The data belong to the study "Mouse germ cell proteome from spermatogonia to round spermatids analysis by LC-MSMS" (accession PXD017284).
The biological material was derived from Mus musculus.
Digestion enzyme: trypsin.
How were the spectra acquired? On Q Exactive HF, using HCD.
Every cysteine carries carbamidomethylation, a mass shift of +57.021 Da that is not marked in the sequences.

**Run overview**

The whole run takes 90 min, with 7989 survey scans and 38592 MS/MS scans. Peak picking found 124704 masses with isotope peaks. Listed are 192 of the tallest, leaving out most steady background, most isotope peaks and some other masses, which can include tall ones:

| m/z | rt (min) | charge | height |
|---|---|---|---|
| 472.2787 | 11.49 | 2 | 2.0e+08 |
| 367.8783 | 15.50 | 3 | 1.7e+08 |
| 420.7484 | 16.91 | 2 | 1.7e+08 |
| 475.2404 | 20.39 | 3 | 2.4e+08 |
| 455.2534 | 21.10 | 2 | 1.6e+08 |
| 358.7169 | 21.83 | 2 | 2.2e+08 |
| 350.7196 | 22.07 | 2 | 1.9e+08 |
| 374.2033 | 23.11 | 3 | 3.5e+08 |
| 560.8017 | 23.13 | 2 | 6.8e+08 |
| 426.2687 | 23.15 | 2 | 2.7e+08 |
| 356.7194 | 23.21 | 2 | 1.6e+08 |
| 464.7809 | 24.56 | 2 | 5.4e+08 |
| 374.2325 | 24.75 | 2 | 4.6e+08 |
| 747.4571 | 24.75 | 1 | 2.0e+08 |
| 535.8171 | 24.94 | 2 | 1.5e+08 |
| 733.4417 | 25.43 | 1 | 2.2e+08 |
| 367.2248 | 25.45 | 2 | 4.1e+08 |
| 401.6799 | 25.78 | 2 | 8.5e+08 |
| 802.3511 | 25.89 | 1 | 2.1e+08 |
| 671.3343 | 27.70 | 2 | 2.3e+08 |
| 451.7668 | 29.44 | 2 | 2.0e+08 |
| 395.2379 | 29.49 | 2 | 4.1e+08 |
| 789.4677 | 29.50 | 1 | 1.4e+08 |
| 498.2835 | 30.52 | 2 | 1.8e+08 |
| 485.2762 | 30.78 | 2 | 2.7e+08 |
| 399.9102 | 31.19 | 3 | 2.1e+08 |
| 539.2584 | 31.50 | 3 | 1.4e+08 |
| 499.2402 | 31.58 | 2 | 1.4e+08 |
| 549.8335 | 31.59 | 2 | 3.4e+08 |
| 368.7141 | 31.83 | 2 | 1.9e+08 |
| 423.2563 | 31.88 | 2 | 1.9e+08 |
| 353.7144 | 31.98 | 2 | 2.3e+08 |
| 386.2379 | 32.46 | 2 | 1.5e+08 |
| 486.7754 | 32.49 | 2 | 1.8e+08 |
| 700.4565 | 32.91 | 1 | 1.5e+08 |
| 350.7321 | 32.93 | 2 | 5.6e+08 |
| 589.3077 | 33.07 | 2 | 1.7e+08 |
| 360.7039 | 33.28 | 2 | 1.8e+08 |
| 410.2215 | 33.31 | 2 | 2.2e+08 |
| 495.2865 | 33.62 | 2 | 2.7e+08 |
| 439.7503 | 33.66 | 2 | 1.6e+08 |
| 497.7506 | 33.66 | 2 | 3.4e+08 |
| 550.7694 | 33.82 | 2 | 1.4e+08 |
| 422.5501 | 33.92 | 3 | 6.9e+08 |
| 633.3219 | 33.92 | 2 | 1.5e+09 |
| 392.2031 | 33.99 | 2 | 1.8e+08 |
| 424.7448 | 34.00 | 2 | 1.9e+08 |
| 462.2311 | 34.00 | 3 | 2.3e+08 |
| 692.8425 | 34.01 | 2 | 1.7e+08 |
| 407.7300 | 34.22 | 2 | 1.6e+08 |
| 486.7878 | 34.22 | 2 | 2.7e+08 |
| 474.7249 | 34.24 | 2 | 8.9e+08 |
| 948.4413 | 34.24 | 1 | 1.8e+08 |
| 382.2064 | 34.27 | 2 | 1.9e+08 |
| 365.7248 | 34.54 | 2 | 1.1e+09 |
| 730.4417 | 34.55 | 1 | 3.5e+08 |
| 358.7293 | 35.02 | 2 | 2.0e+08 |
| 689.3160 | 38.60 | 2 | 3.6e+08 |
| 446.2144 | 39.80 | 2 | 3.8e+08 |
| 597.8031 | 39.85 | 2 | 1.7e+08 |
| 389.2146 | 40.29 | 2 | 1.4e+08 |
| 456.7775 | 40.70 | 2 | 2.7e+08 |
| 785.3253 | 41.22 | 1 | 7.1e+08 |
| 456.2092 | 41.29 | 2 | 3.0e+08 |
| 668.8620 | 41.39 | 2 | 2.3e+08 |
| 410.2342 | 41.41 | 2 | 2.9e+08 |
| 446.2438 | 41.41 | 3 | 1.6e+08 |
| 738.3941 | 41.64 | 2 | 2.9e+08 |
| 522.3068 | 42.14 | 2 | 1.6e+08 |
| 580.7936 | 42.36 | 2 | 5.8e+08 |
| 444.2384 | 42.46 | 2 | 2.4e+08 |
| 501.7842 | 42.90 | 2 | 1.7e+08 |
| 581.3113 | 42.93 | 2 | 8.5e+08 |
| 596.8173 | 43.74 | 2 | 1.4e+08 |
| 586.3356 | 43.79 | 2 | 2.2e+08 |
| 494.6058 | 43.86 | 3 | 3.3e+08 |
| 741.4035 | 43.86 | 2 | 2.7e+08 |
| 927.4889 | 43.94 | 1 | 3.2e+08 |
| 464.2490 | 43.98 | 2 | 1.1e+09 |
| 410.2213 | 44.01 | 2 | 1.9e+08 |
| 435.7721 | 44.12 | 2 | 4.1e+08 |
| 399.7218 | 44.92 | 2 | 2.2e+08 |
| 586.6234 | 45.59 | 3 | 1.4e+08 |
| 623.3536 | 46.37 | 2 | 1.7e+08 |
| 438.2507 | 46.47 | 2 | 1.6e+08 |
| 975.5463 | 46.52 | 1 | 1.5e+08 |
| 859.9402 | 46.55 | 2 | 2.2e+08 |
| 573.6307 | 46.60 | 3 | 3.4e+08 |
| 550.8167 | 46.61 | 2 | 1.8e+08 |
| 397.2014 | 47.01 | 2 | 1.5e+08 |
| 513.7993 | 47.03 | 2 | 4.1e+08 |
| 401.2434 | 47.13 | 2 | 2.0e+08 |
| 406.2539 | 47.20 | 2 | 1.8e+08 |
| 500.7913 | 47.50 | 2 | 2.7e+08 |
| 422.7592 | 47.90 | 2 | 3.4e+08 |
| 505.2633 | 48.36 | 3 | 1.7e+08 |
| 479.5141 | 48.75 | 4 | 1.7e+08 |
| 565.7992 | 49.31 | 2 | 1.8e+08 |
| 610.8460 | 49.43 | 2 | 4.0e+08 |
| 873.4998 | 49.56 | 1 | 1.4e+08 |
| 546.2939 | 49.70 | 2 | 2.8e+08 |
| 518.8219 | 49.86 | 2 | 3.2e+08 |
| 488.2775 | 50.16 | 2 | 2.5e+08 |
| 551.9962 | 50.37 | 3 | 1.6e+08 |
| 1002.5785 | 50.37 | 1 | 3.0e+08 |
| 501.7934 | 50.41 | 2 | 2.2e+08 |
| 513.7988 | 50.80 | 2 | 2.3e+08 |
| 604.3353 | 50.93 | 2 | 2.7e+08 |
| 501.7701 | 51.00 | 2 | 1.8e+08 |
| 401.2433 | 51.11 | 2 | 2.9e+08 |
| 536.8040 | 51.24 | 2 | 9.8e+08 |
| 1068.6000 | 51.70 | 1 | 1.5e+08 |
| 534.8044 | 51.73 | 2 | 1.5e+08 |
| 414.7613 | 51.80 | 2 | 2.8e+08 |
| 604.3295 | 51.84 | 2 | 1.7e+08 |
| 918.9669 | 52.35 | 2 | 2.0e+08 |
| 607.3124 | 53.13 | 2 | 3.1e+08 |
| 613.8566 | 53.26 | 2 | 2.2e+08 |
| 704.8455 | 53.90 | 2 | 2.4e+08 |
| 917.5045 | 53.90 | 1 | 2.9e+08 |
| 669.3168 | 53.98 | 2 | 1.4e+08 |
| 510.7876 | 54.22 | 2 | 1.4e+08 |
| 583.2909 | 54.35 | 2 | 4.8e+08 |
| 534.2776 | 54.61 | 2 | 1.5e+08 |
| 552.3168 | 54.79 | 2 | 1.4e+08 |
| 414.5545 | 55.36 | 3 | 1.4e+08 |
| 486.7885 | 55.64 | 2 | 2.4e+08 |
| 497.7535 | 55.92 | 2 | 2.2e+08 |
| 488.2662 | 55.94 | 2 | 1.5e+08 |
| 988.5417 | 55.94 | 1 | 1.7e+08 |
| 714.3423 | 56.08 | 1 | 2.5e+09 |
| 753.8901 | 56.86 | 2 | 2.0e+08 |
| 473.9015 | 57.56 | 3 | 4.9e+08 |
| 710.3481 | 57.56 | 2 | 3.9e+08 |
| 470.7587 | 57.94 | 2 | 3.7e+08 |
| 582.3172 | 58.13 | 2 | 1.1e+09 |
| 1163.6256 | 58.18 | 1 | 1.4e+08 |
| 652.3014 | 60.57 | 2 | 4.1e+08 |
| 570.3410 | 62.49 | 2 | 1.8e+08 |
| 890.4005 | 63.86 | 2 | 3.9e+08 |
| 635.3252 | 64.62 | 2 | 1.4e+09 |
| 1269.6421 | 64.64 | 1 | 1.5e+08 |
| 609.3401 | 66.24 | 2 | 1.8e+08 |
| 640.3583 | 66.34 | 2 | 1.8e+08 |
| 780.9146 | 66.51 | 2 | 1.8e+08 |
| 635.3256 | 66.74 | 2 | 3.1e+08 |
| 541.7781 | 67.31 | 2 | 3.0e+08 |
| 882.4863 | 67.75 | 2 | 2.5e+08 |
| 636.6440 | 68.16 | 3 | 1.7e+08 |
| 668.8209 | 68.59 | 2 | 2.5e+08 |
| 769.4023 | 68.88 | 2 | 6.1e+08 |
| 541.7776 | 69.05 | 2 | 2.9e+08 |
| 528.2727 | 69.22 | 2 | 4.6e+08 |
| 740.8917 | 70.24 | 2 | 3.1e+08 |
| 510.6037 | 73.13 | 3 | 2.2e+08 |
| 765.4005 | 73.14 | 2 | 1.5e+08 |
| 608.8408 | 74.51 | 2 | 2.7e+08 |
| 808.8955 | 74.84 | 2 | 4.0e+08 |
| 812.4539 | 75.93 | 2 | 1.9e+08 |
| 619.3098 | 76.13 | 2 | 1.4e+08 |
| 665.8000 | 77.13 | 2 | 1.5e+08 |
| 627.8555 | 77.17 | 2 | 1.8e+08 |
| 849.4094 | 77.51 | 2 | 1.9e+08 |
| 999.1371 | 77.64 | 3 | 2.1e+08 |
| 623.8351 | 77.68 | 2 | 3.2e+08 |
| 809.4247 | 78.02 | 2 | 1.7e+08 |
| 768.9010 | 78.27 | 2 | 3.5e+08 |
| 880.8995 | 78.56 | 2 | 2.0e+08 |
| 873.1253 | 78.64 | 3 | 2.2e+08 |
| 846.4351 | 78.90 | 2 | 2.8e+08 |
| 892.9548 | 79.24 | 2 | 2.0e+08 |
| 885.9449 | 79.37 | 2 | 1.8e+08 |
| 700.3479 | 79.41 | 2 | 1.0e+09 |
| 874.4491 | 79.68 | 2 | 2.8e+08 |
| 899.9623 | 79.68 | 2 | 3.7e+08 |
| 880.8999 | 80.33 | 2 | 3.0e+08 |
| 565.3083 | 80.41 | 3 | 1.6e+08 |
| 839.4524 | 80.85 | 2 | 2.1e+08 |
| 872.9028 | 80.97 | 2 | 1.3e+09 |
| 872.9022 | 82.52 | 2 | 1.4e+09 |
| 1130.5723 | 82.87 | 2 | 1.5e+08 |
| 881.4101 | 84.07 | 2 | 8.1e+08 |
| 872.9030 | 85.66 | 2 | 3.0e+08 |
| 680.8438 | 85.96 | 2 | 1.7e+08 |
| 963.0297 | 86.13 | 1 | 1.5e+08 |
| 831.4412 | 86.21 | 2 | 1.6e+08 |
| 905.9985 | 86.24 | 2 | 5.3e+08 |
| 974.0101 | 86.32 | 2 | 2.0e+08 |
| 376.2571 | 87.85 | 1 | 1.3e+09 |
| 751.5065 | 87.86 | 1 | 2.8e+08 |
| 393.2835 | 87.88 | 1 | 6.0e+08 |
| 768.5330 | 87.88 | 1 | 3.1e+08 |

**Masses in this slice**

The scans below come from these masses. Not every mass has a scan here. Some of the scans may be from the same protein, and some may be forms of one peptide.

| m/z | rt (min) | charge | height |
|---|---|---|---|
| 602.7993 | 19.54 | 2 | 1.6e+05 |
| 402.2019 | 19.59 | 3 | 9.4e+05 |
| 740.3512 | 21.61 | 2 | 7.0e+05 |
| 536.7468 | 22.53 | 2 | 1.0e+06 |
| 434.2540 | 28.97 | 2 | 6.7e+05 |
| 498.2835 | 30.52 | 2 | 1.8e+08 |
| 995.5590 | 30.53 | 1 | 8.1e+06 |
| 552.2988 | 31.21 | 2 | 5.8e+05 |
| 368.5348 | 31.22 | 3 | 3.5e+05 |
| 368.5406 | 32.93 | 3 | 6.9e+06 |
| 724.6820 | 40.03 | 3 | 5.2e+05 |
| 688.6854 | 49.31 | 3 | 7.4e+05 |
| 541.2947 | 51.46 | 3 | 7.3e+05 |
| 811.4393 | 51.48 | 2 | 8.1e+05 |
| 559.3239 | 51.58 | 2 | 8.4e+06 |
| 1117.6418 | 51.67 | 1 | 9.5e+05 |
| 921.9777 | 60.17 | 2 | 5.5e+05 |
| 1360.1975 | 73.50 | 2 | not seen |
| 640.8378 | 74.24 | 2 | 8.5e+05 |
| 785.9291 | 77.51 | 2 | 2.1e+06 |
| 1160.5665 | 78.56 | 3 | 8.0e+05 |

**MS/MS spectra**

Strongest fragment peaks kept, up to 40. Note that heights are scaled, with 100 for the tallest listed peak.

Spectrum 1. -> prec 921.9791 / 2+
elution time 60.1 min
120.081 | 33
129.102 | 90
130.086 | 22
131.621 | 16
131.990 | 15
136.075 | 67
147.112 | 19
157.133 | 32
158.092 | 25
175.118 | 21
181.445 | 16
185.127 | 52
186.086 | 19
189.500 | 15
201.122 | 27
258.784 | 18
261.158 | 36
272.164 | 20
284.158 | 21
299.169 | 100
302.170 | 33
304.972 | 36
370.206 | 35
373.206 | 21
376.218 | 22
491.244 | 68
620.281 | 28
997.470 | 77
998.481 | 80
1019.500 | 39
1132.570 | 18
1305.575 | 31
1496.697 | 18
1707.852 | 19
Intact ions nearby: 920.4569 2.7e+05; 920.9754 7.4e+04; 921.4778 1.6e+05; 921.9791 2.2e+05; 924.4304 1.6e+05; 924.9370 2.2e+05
Interpreted peaks: [(147.11, "y1"), (376.22, "y3"), (491.24, "y4"), (620.28, "y5"), (1019.50, "y9"), (1132.57, "y10"), (185.13, "b2"), (299.17, "b3"), (370.21, "b4"), (129.10, "y1-H2O"), (130.09, "y1-NH3"), (157.13, "a2")]
Suggested sequence: ALNALNNLSVNVEN[Deamidated]QTK
How sure: firm
Competing matches: none found
Protein: Armadillo repeat-containing protein 10 (Armc10, Q9D0L7)

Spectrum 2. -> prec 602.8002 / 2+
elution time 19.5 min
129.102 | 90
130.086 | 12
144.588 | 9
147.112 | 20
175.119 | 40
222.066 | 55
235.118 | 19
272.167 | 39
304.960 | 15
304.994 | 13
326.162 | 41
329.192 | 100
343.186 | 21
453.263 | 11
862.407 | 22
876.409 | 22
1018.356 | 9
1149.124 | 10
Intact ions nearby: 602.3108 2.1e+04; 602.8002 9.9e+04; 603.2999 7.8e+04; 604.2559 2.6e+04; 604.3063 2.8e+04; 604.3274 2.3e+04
Interpreted peaks: [(175.12, "y1"), (272.17, "y2"), (329.19, "y3"), (862.41, "y8"), (343.19, "b2"), (876.41, "b7"), (326.16, "b2-NH3"), (235.12, "PH internal")]
Suggested sequence: WRPHSPDGPR
How sure: good
Competing matches: none found
Protein: GRB10-interacting GYF protein 2 (Gigyf2, Q6Y7W8)

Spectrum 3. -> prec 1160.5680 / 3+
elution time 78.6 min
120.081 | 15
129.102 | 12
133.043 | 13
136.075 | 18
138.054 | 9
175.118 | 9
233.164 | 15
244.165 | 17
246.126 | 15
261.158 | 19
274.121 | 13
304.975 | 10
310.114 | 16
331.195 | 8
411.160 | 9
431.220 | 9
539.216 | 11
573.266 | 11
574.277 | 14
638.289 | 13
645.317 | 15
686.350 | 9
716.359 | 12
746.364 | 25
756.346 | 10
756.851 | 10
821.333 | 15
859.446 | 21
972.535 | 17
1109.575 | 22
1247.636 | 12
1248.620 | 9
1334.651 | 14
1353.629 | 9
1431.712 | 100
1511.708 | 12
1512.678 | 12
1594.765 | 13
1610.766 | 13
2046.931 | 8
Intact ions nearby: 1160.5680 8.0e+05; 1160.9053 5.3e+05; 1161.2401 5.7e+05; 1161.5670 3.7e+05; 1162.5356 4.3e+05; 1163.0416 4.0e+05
Interpreted peaks: [(175.12, "y1"), (1109.58, "y10"), (1353.63, "y12"), (310.11, "b3"), (411.16, "b4"), (539.22, "b5"), (638.29, "b6"), (136.08, "imm Y")]
Suggested sequence: DGHTQVVALLVAHGAEVNAQDEN[Deamidated]GYTALTWAAR selected as M+1
How sure: tentative
Competing matches: none found
Protein: Ankyrin repeat, SAM and basic leucine zipper domain-containing protein 1 (Asz1, Q8VD46), if the peptide is right

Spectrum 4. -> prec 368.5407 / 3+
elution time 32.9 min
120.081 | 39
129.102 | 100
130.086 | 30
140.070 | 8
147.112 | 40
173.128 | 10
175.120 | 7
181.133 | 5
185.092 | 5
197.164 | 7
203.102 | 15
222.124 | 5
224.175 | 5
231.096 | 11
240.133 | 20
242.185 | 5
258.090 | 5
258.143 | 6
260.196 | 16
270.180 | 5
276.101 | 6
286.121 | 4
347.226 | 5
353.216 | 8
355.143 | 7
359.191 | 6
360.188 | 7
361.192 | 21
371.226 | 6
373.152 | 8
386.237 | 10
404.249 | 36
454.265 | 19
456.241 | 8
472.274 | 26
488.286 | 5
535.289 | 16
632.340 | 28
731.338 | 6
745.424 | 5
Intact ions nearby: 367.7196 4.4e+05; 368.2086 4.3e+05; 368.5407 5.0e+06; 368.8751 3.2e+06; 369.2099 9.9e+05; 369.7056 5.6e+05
Interpreted peaks: [(147.11, "y1"), (260.20, "y2"), (347.23, "y3"), (404.25, "y4"), (535.29, "y5"), (632.34, "y6"), (745.42, "y7"), (231.10, "b2"), (359.19, "b3"), (472.27, "b4"), (129.10, "y1-H2O"), (130.09, "y1-NH3"), (242.19, "y2-H2O"), (386.24, "y4-H2O"), (454.27, "b4-H2O"), (203.10, "a2"), (240.13, "EK-H2O internal"), (258.09, "MGS-H2O internal"), (258.14, "EK internal"), (276.10, "MGS internal"), (286.12, "PMG internal"), (353.22, "EKL-H2O internal"), (371.23, "EKL internal"), (373.15, "PMGS internal")]
Suggested sequence: TEKLPMGSIK
How sure: firm
Competing matches: none found
Protein: Ubiquitin domain-containing protein UBFD1 (Ubfd1, Q78JW9)

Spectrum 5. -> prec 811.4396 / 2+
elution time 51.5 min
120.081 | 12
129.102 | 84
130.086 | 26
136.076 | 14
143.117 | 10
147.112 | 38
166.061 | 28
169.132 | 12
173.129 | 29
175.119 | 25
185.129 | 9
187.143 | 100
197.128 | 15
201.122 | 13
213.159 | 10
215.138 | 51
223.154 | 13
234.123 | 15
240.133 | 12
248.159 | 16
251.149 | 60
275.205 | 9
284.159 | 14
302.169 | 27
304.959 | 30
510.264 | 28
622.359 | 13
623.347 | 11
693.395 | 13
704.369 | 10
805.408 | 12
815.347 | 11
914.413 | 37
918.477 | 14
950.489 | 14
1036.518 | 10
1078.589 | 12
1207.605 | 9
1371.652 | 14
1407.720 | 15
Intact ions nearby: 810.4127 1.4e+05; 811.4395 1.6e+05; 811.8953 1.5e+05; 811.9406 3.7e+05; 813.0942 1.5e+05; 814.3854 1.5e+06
Interpreted peaks: [(147.11, "y1"), (248.16, "y2"), (622.36, "y6"), (693.40, "y7"), (950.49, "y9"), (1078.59, "y10"), (1407.72, "y13"), (704.37, "y13²⁺"), (215.14, "b2"), (302.17, "b3"), (129.10, "y1-H2O"), (130.09, "y1-NH3"), (197.13, "b2-H2O"), (284.16, "b3-H2O"), (187.14, "a2"), (173.13, "IS-CO internal"), (201.12, "IS internal"), (120.08, "imm F")]
Suggested sequence: TISLEKEQAFGGLTK
How sure: firm
Competing matches: none found
Protein: RNA exonuclease 4 (Rexo4, Q6PAQ4)

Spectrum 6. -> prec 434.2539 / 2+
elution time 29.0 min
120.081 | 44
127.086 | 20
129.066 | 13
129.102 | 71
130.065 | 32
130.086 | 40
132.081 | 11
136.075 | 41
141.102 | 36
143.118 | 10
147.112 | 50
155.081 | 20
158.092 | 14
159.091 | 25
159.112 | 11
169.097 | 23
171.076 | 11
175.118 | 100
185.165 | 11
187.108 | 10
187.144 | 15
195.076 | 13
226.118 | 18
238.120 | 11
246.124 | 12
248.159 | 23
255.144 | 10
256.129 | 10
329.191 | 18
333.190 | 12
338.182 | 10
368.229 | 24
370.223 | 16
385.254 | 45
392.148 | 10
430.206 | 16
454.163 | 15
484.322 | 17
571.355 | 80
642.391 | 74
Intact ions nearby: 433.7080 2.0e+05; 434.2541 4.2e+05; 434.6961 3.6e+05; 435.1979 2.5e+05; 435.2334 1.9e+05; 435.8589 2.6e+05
Interpreted peaks: [(175.12, "y1"), (385.25, "y3"), (484.32, "y4"), (571.36, "y5"), (642.39, "y6"), (370.22, "y7²⁺"), (129.07, "b2"), (226.12, "b3"), (158.09, "y1-NH3"), (368.23, "y3-NH3"), (238.12, "PAS-H2O internal"), (256.13, "PAS internal")]
Suggested sequence: AGPASVPLR
How sure: firm
Competing matches: none found
Protein: Protein disulfide-isomerase A3 (Pdia3, P27773)

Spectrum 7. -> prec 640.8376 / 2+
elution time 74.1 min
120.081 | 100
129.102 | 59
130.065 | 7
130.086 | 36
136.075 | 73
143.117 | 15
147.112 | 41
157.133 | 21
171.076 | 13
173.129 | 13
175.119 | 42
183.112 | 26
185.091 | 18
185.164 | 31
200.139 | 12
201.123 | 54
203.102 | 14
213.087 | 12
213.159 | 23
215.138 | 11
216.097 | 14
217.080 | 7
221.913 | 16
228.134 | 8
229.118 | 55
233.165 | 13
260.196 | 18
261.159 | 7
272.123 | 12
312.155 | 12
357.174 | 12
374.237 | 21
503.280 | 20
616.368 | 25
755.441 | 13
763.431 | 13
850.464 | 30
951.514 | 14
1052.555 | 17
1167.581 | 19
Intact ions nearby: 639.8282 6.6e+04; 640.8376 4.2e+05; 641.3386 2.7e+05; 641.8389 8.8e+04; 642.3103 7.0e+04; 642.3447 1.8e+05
Interpreted peaks: [(147.11, "y1"), (260.20, "y2"), (374.24, "y3"), (503.28, "y4"), (616.37, "y5"), (763.43, "y6"), (850.46, "y7"), (951.51, "y8"), (1052.56, "y9"), (1167.58, "y10"), (229.12, "b2"), (129.10, "y1-H2O"), (130.09, "y1-NH3"), (312.16, "b3-H2O"), (201.12, "a2"), (185.09, "TT-H2O internal"), (200.14, "NL-CO internal"), (203.10, "TT internal"), (217.08, "DT internal"), (228.13, "NL internal"), (233.17, "FL-CO internal"), (261.16, "FL internal"), (357.17, "LEN internal"), (120.08, "imm F")]
Suggested sequence: IDTTSFLENLK
How sure: firm
Competing matches: none found
Protein: Outer kinetochore KNL1 complex subunit KNL1 (Knl1, Q66JQ7)

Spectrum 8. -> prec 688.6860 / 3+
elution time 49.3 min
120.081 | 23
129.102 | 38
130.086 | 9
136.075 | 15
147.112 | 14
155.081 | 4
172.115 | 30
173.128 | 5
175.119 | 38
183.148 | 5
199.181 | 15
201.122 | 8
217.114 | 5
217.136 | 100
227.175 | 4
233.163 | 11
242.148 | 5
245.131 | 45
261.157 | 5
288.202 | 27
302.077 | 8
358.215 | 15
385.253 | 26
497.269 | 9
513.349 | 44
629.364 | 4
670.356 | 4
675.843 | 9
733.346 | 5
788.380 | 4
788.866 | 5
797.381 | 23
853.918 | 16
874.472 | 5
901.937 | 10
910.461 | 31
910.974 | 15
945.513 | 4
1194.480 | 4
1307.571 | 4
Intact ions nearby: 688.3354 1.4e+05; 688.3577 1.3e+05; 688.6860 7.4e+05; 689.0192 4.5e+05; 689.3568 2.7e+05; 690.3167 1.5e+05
Interpreted peaks: [(175.12, "y1"), (288.20, "y2"), (385.25, "y3"), (513.35, "y4"), (733.35, "y13²⁺"), (797.38, "y14²⁺"), (853.92, "y15²⁺"), (910.46, "y16²⁺"), (245.13, "b2"), (358.22, "b3"), (788.38, "y14-H2O²⁺"), (788.87, "y14-NH3²⁺"), (901.94, "y16-NH3²⁺"), (217.14, "a2"), (199.18, "IL-CO internal"), (227.18, "IL internal"), (242.15, "IQ internal")]
Suggested sequence: MILIQDGSQNTNVDKPLR with a sodium ion in place of a proton (+21.982 Da); the site is not settled
How sure: tentative
Competing matches: none found
Protein: Far upstream element-binding protein 2 (Khsrp, Q3U0V1), if the peptide is right

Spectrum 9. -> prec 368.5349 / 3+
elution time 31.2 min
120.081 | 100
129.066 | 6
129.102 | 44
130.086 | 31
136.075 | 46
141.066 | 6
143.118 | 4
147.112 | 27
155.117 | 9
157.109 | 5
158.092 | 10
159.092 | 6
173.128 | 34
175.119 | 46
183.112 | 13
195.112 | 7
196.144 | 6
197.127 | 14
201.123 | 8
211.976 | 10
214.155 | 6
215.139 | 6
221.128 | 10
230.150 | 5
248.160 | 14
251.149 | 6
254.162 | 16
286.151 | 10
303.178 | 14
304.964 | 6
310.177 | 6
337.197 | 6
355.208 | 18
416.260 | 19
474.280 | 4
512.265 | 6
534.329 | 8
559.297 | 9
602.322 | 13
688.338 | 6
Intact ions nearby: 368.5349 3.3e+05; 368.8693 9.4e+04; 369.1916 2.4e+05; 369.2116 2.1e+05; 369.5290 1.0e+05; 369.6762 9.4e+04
Interpreted peaks: [(175.12, "y1"), (303.18, "y2"), (416.26, "y3"), (602.32, "y5"), (254.16, "b2"), (355.21, "b3"), (559.30, "b5"), (688.34, "b6"), (157.11, "y1-H2O"), (158.09, "y1-NH3"), (286.15, "y2-NH3"), (337.20, "b3-H2O"), (120.08, "imm F")]
Suggested sequence: RPTFGELQR
How sure: firm
Competing matches: none found
Protein: tRNA endonuclease ANKZF1 (Ankzf1, Q80UU1)

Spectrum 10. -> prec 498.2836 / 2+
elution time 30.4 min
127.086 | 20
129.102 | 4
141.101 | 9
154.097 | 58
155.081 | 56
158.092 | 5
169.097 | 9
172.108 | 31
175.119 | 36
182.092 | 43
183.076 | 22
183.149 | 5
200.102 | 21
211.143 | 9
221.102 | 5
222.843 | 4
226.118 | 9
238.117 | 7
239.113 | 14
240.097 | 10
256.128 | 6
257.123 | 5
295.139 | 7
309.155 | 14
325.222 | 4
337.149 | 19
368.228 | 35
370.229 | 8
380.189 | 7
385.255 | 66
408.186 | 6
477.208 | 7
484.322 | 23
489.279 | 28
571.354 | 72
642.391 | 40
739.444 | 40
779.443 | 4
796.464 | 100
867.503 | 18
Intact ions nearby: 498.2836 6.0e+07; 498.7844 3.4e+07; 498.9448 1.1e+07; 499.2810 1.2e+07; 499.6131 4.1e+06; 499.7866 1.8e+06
Relative to scan 6, this peptide measures about 128.06 Da heavier. The peaks in common include that scan's y1, y3, y4, y5, y6 and y7²⁺. Shifted by that mass: that scan's b2 to 257.12 (b3 here).
Interpreted peaks: [(175.12, "y1"), (385.26, "y3"), (484.32, "y4"), (571.35, "y5"), (642.39, "y6"), (739.44, "y7"), (370.23, "y7²⁺"), (796.46, "y8"), (867.50, "y9"), (200.10, "b2"), (257.12, "b3"), (158.09, "y1-NH3"), (368.23, "y3-NH3"), (779.44, "y8-NH3"), (182.09, "b2-H2O"), (183.08, "b2-NH3"), (239.11, "b3-H2O"), (240.10, "b3-NH3"), (337.15, "b4-NH3"), (408.19, "b5-NH3"), (172.11, "a2"), (489.28, "p-H2O²⁺"), (127.09, "GP-CO internal"), (141.10, "PA-CO internal"), (155.08, "GP internal"), (169.10, "PA internal"), (183.15, "PL-CO internal"), (211.14, "PL internal"), (226.12, "AGP internal"), (238.12, "PAS-H2O internal"), (256.13, "PAS internal")]
Suggested sequence: QAGPASVPLR
How sure: firm
Competing matches: none found
Protein: Protein disulfide-isomerase A3 (Pdia3, P27773)

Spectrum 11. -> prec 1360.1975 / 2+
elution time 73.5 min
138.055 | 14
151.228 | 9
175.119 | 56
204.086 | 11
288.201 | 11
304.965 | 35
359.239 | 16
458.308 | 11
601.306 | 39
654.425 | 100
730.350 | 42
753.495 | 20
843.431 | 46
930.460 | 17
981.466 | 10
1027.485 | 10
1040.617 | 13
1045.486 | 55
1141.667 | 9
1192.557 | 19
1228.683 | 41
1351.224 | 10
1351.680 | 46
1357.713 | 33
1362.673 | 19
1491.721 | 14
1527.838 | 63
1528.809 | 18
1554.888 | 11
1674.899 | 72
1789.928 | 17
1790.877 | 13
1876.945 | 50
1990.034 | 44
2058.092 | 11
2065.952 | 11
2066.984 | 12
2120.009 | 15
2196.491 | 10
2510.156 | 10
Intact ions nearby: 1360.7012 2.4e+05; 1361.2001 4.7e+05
Interpreted peaks: [(175.12, "y1"), (288.20, "y2"), (359.24, "y3"), (458.31, "y4"), (654.43, "y6"), (753.50, "y7"), (1040.62, "y10"), (1141.67, "y11"), (1228.68, "y12"), (1357.71, "y13"), (1527.84, "y15"), (1674.90, "y16"), (1789.93, "y17"), (1876.95, "y18"), (1990.03, "y19"), (601.31, "b5"), (730.35, "b6"), (843.43, "b7"), (930.46, "b8"), (1045.49, "b9"), (1192.56, "b10"), (1362.67, "b12"), (1491.72, "b13"), (2065.95, "b19"), (1027.49, "b9-H2O"), (1351.68, "p-NH3²⁺")]
Suggested sequence: KTFSHELSDFGLESTTGEVPVVAIR
How sure: firm
Competing matches: none found
Protein: Protein disulfide-isomerase A3 (Pdia3, P27773)

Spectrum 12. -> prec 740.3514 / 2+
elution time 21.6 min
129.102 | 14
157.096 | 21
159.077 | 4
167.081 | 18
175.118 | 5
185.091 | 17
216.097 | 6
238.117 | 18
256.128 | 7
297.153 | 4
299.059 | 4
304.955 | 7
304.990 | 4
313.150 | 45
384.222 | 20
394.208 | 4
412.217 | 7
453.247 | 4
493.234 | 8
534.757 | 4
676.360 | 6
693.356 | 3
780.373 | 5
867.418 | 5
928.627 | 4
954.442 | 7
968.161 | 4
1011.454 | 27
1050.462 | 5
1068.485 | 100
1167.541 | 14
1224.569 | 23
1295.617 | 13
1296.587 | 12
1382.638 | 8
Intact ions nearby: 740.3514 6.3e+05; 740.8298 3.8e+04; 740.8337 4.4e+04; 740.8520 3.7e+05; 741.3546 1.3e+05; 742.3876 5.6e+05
Interpreted peaks: [(175.12, "y1"), (493.23, "y5"), (693.36, "y7"), (780.37, "y8"), (867.42, "y9"), (954.44, "y10"), (1011.45, "y11"), (1068.49, "y12"), (534.76, "y12²⁺"), (1167.54, "y13"), (1224.57, "y14"), (1295.62, "y15"), (1382.64, "y16"), (185.09, "b2"), (256.13, "b3"), (313.15, "b4"), (412.22, "b5"), (1050.46, "y12-H2O"), (167.08, "b2-H2O"), (238.12, "b3-H2O"), (394.21, "b5-H2O"), (157.10, "a2"), (384.22, "a5"), (159.08, "SA internal"), (216.10, "SAG internal")]
Suggested sequence: PSAGVGGSSSSLGSSSR
How sure: firm
Competing matches: none found
Protein: E3 ubiquitin-protein ligase COP1 (Cop1, Q9R1A8)

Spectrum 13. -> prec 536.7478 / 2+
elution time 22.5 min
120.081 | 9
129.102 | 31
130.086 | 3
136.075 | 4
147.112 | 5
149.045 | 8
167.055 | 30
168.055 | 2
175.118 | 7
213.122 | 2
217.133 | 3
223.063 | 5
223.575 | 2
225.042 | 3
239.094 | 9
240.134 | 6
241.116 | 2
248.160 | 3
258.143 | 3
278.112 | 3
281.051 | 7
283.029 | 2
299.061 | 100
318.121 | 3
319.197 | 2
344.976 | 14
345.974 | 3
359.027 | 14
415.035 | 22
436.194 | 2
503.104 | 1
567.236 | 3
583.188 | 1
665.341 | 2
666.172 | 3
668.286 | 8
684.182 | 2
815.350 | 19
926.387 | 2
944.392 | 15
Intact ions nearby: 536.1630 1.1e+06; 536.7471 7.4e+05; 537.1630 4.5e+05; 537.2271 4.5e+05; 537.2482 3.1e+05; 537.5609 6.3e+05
Interpreted peaks: [(175.12, "y1"), (436.19, "y3"), (567.24, "y4"), (668.29, "y5"), (815.35, "y6"), (944.39, "y7"), (258.14, "b2"), (318.12, "y2-NH3"), (926.39, "y7-H2O"), (240.13, "b2-H2O"), (241.12, "b2-NH3"), (120.08, "imm F")]
Suggested sequence: KEFTMTCR
How sure: firm
Competing matches: none found
Protein: RISC-loading complex subunit TARBP2 (Tarbp2, P97473)

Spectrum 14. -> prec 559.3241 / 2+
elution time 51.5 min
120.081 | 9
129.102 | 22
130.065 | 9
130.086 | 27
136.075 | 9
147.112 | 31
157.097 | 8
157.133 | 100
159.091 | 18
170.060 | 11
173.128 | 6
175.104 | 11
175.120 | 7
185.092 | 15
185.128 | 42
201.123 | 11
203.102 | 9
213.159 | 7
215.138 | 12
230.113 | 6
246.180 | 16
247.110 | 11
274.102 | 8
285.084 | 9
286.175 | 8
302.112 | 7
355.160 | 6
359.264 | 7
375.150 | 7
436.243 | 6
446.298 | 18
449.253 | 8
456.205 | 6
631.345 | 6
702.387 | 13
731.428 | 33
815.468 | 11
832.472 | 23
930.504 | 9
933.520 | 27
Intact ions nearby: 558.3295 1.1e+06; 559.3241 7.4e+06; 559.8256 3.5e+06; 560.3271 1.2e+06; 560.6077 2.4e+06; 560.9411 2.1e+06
Interpreted peaks: [(147.11, "y1"), (246.18, "y2"), (359.26, "y3"), (446.30, "y4"), (731.43, "y7"), (832.47, "y8"), (933.52, "y9"), (185.13, "b2"), (286.18, "b3"), (129.10, "y1-H2O"), (130.09, "y1-NH3"), (157.13, "a2"), (173.13, "IS-CO internal"), (185.09, "TT-H2O internal"), (201.12, "IS internal"), (203.10, "TT internal"), (213.16, "LV internal"), (215.14, "LT internal"), (274.10, "TGD internal"), (375.15, "TTGD internal")]
Suggested sequence: ALTTGDISLVK
How sure: firm
Competing matches: none found
Protein: Ankyrin repeat, SAM and basic leucine zipper domain-containing protein 1 (Asz1, Q8VD46)

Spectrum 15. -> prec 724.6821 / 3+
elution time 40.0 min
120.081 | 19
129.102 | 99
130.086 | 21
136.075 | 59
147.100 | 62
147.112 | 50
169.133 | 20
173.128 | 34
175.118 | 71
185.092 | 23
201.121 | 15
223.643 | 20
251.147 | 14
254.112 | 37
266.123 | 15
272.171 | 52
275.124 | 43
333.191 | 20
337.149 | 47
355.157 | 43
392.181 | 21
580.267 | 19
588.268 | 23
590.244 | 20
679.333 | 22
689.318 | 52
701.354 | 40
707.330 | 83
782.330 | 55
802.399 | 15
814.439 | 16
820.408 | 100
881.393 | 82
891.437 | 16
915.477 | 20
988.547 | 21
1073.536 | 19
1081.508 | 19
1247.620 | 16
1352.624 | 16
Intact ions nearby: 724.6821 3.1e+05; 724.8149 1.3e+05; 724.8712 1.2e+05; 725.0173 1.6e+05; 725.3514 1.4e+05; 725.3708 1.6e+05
Interpreted peaks: [(147.11, "y1"), (580.27, "y5"), (782.33, "y7"), (881.39, "y8"), (1081.51, "y10"), (1352.62, "y13"), (275.12, "b2"), (254.11, "b4²⁺"), (707.33, "b6"), (820.41, "b7"), (129.10, "y1-H2O"), (130.09, "y1-NH3"), (590.24, "b5-H2O"), (689.32, "b6-H2O"), (802.40, "b7-H2O"), (1073.54, "b10-H2O"), (679.33, "a6"), (173.13, "TV-CO internal"), (185.09, "PS internal"), (201.12, "TV internal")]
Suggested sequence: HHMTTVIPSSTVVSDQSSMK
How sure: good
Competing matches: none found
Protein: Outer kinetochore KNL1 complex subunit KNL1 (Knl1, Q66JQ7)

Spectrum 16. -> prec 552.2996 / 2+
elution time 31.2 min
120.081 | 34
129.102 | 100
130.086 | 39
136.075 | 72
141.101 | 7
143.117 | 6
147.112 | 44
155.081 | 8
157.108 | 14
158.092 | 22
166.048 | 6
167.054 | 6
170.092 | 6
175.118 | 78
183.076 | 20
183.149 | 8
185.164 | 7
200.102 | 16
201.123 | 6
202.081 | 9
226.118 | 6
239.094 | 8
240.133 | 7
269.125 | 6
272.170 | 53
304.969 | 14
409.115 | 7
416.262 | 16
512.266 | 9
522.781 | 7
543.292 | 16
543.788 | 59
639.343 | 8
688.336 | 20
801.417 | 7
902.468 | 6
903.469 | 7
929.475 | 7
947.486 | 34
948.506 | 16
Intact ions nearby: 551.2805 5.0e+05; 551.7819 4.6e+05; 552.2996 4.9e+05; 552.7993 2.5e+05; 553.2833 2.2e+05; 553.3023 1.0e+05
The same neutral mass as scan 9, in a different charge state and at about the same time. Recurring here: scan 9's b6, y1 and y3.
Interpreted peaks: [(175.12, "y1"), (416.26, "y3"), (947.49, "y8"), (688.34, "b6"), (801.42, "b7"), (929.48, "b8"), (157.11, "y1-H2O"), (158.09, "y1-NH3"), (543.29, "p-H2O²⁺"), (543.79, "p-NH3²⁺"), (120.08, "imm F")]
Suggested sequence: RPTFGELQR
How sure: firm
Competing matches: none found
Protein: tRNA endonuclease ANKZF1 (Ankzf1, Q80UU1)

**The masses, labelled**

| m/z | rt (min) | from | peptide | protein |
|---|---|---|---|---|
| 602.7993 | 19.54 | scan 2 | WRPHSPDGPR | Gigyf2 |
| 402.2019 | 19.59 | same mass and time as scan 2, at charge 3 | WRPHSPDGPR | Gigyf2 |
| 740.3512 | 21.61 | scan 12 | PSAGVGGSSSSLGSSSR | Cop1 |
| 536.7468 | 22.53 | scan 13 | KEFTMTCR | Tarbp2 |
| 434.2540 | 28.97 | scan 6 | AGPASVPLR | Pdia3 |
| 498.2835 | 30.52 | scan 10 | QAGPASVPLR | Pdia3 |
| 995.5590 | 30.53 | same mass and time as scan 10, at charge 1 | QAGPASVPLR | Pdia3 |
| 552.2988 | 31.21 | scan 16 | RPTFGELQR | Ankzf1 |
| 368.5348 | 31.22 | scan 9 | RPTFGELQR | Ankzf1 |
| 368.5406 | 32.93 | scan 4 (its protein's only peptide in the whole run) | TEKLPMGSIK | Ubfd1 (rests on one peptide) |
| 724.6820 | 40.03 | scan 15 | HHMTTVIPSSTVVSDQSSMK | Knl1 |
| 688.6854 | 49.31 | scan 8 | MILIQDGSQNTNVDKPLR plus a sodium ion in place of a proton (+21.982 Da), site not determined (only a guess) | Khsrp, if the peptide is right |
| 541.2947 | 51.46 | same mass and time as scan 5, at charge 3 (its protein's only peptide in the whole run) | TISLEKEQAFGGLTK | Rexo4 (rests on one peptide) |
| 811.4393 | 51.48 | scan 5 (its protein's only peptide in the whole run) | TISLEKEQAFGGLTK | Rexo4 (rests on one peptide) |
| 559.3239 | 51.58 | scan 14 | ALTTGDISLVK | Asz1 |
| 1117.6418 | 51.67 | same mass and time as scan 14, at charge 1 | ALTTGDISLVK | Asz1 |
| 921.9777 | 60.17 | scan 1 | ALNALNNLSVNVEN[Deamidated]QTK | Armc10 |
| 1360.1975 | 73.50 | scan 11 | KTFSHELSDFGLESTTGEVPVVAIR | Pdia3 |
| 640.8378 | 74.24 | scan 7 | IDTTSFLENLK | Knl1 |
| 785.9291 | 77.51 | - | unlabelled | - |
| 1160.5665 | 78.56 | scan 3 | DGHTQVVALLVAHGAEVNAQDEN[Deamidated]GYTALTWAAR selected as M+1 (uncertain) | Asz1, if the peptide is right |

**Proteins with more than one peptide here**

- Scans 6, 10 and 11: 3 peptides of Protein disulfide-isomerase A3 (Pdia3, P27773). These scans cover residues 131-140 and 305-329 of its 505 residues.
- Scans 7 and 15: 2 peptides of Outer kinetochore KNL1 complex subunit KNL1 (Knl1, Q66JQ7). These scans cover residues 153-163 and 1071-1090 of its 2119 residues.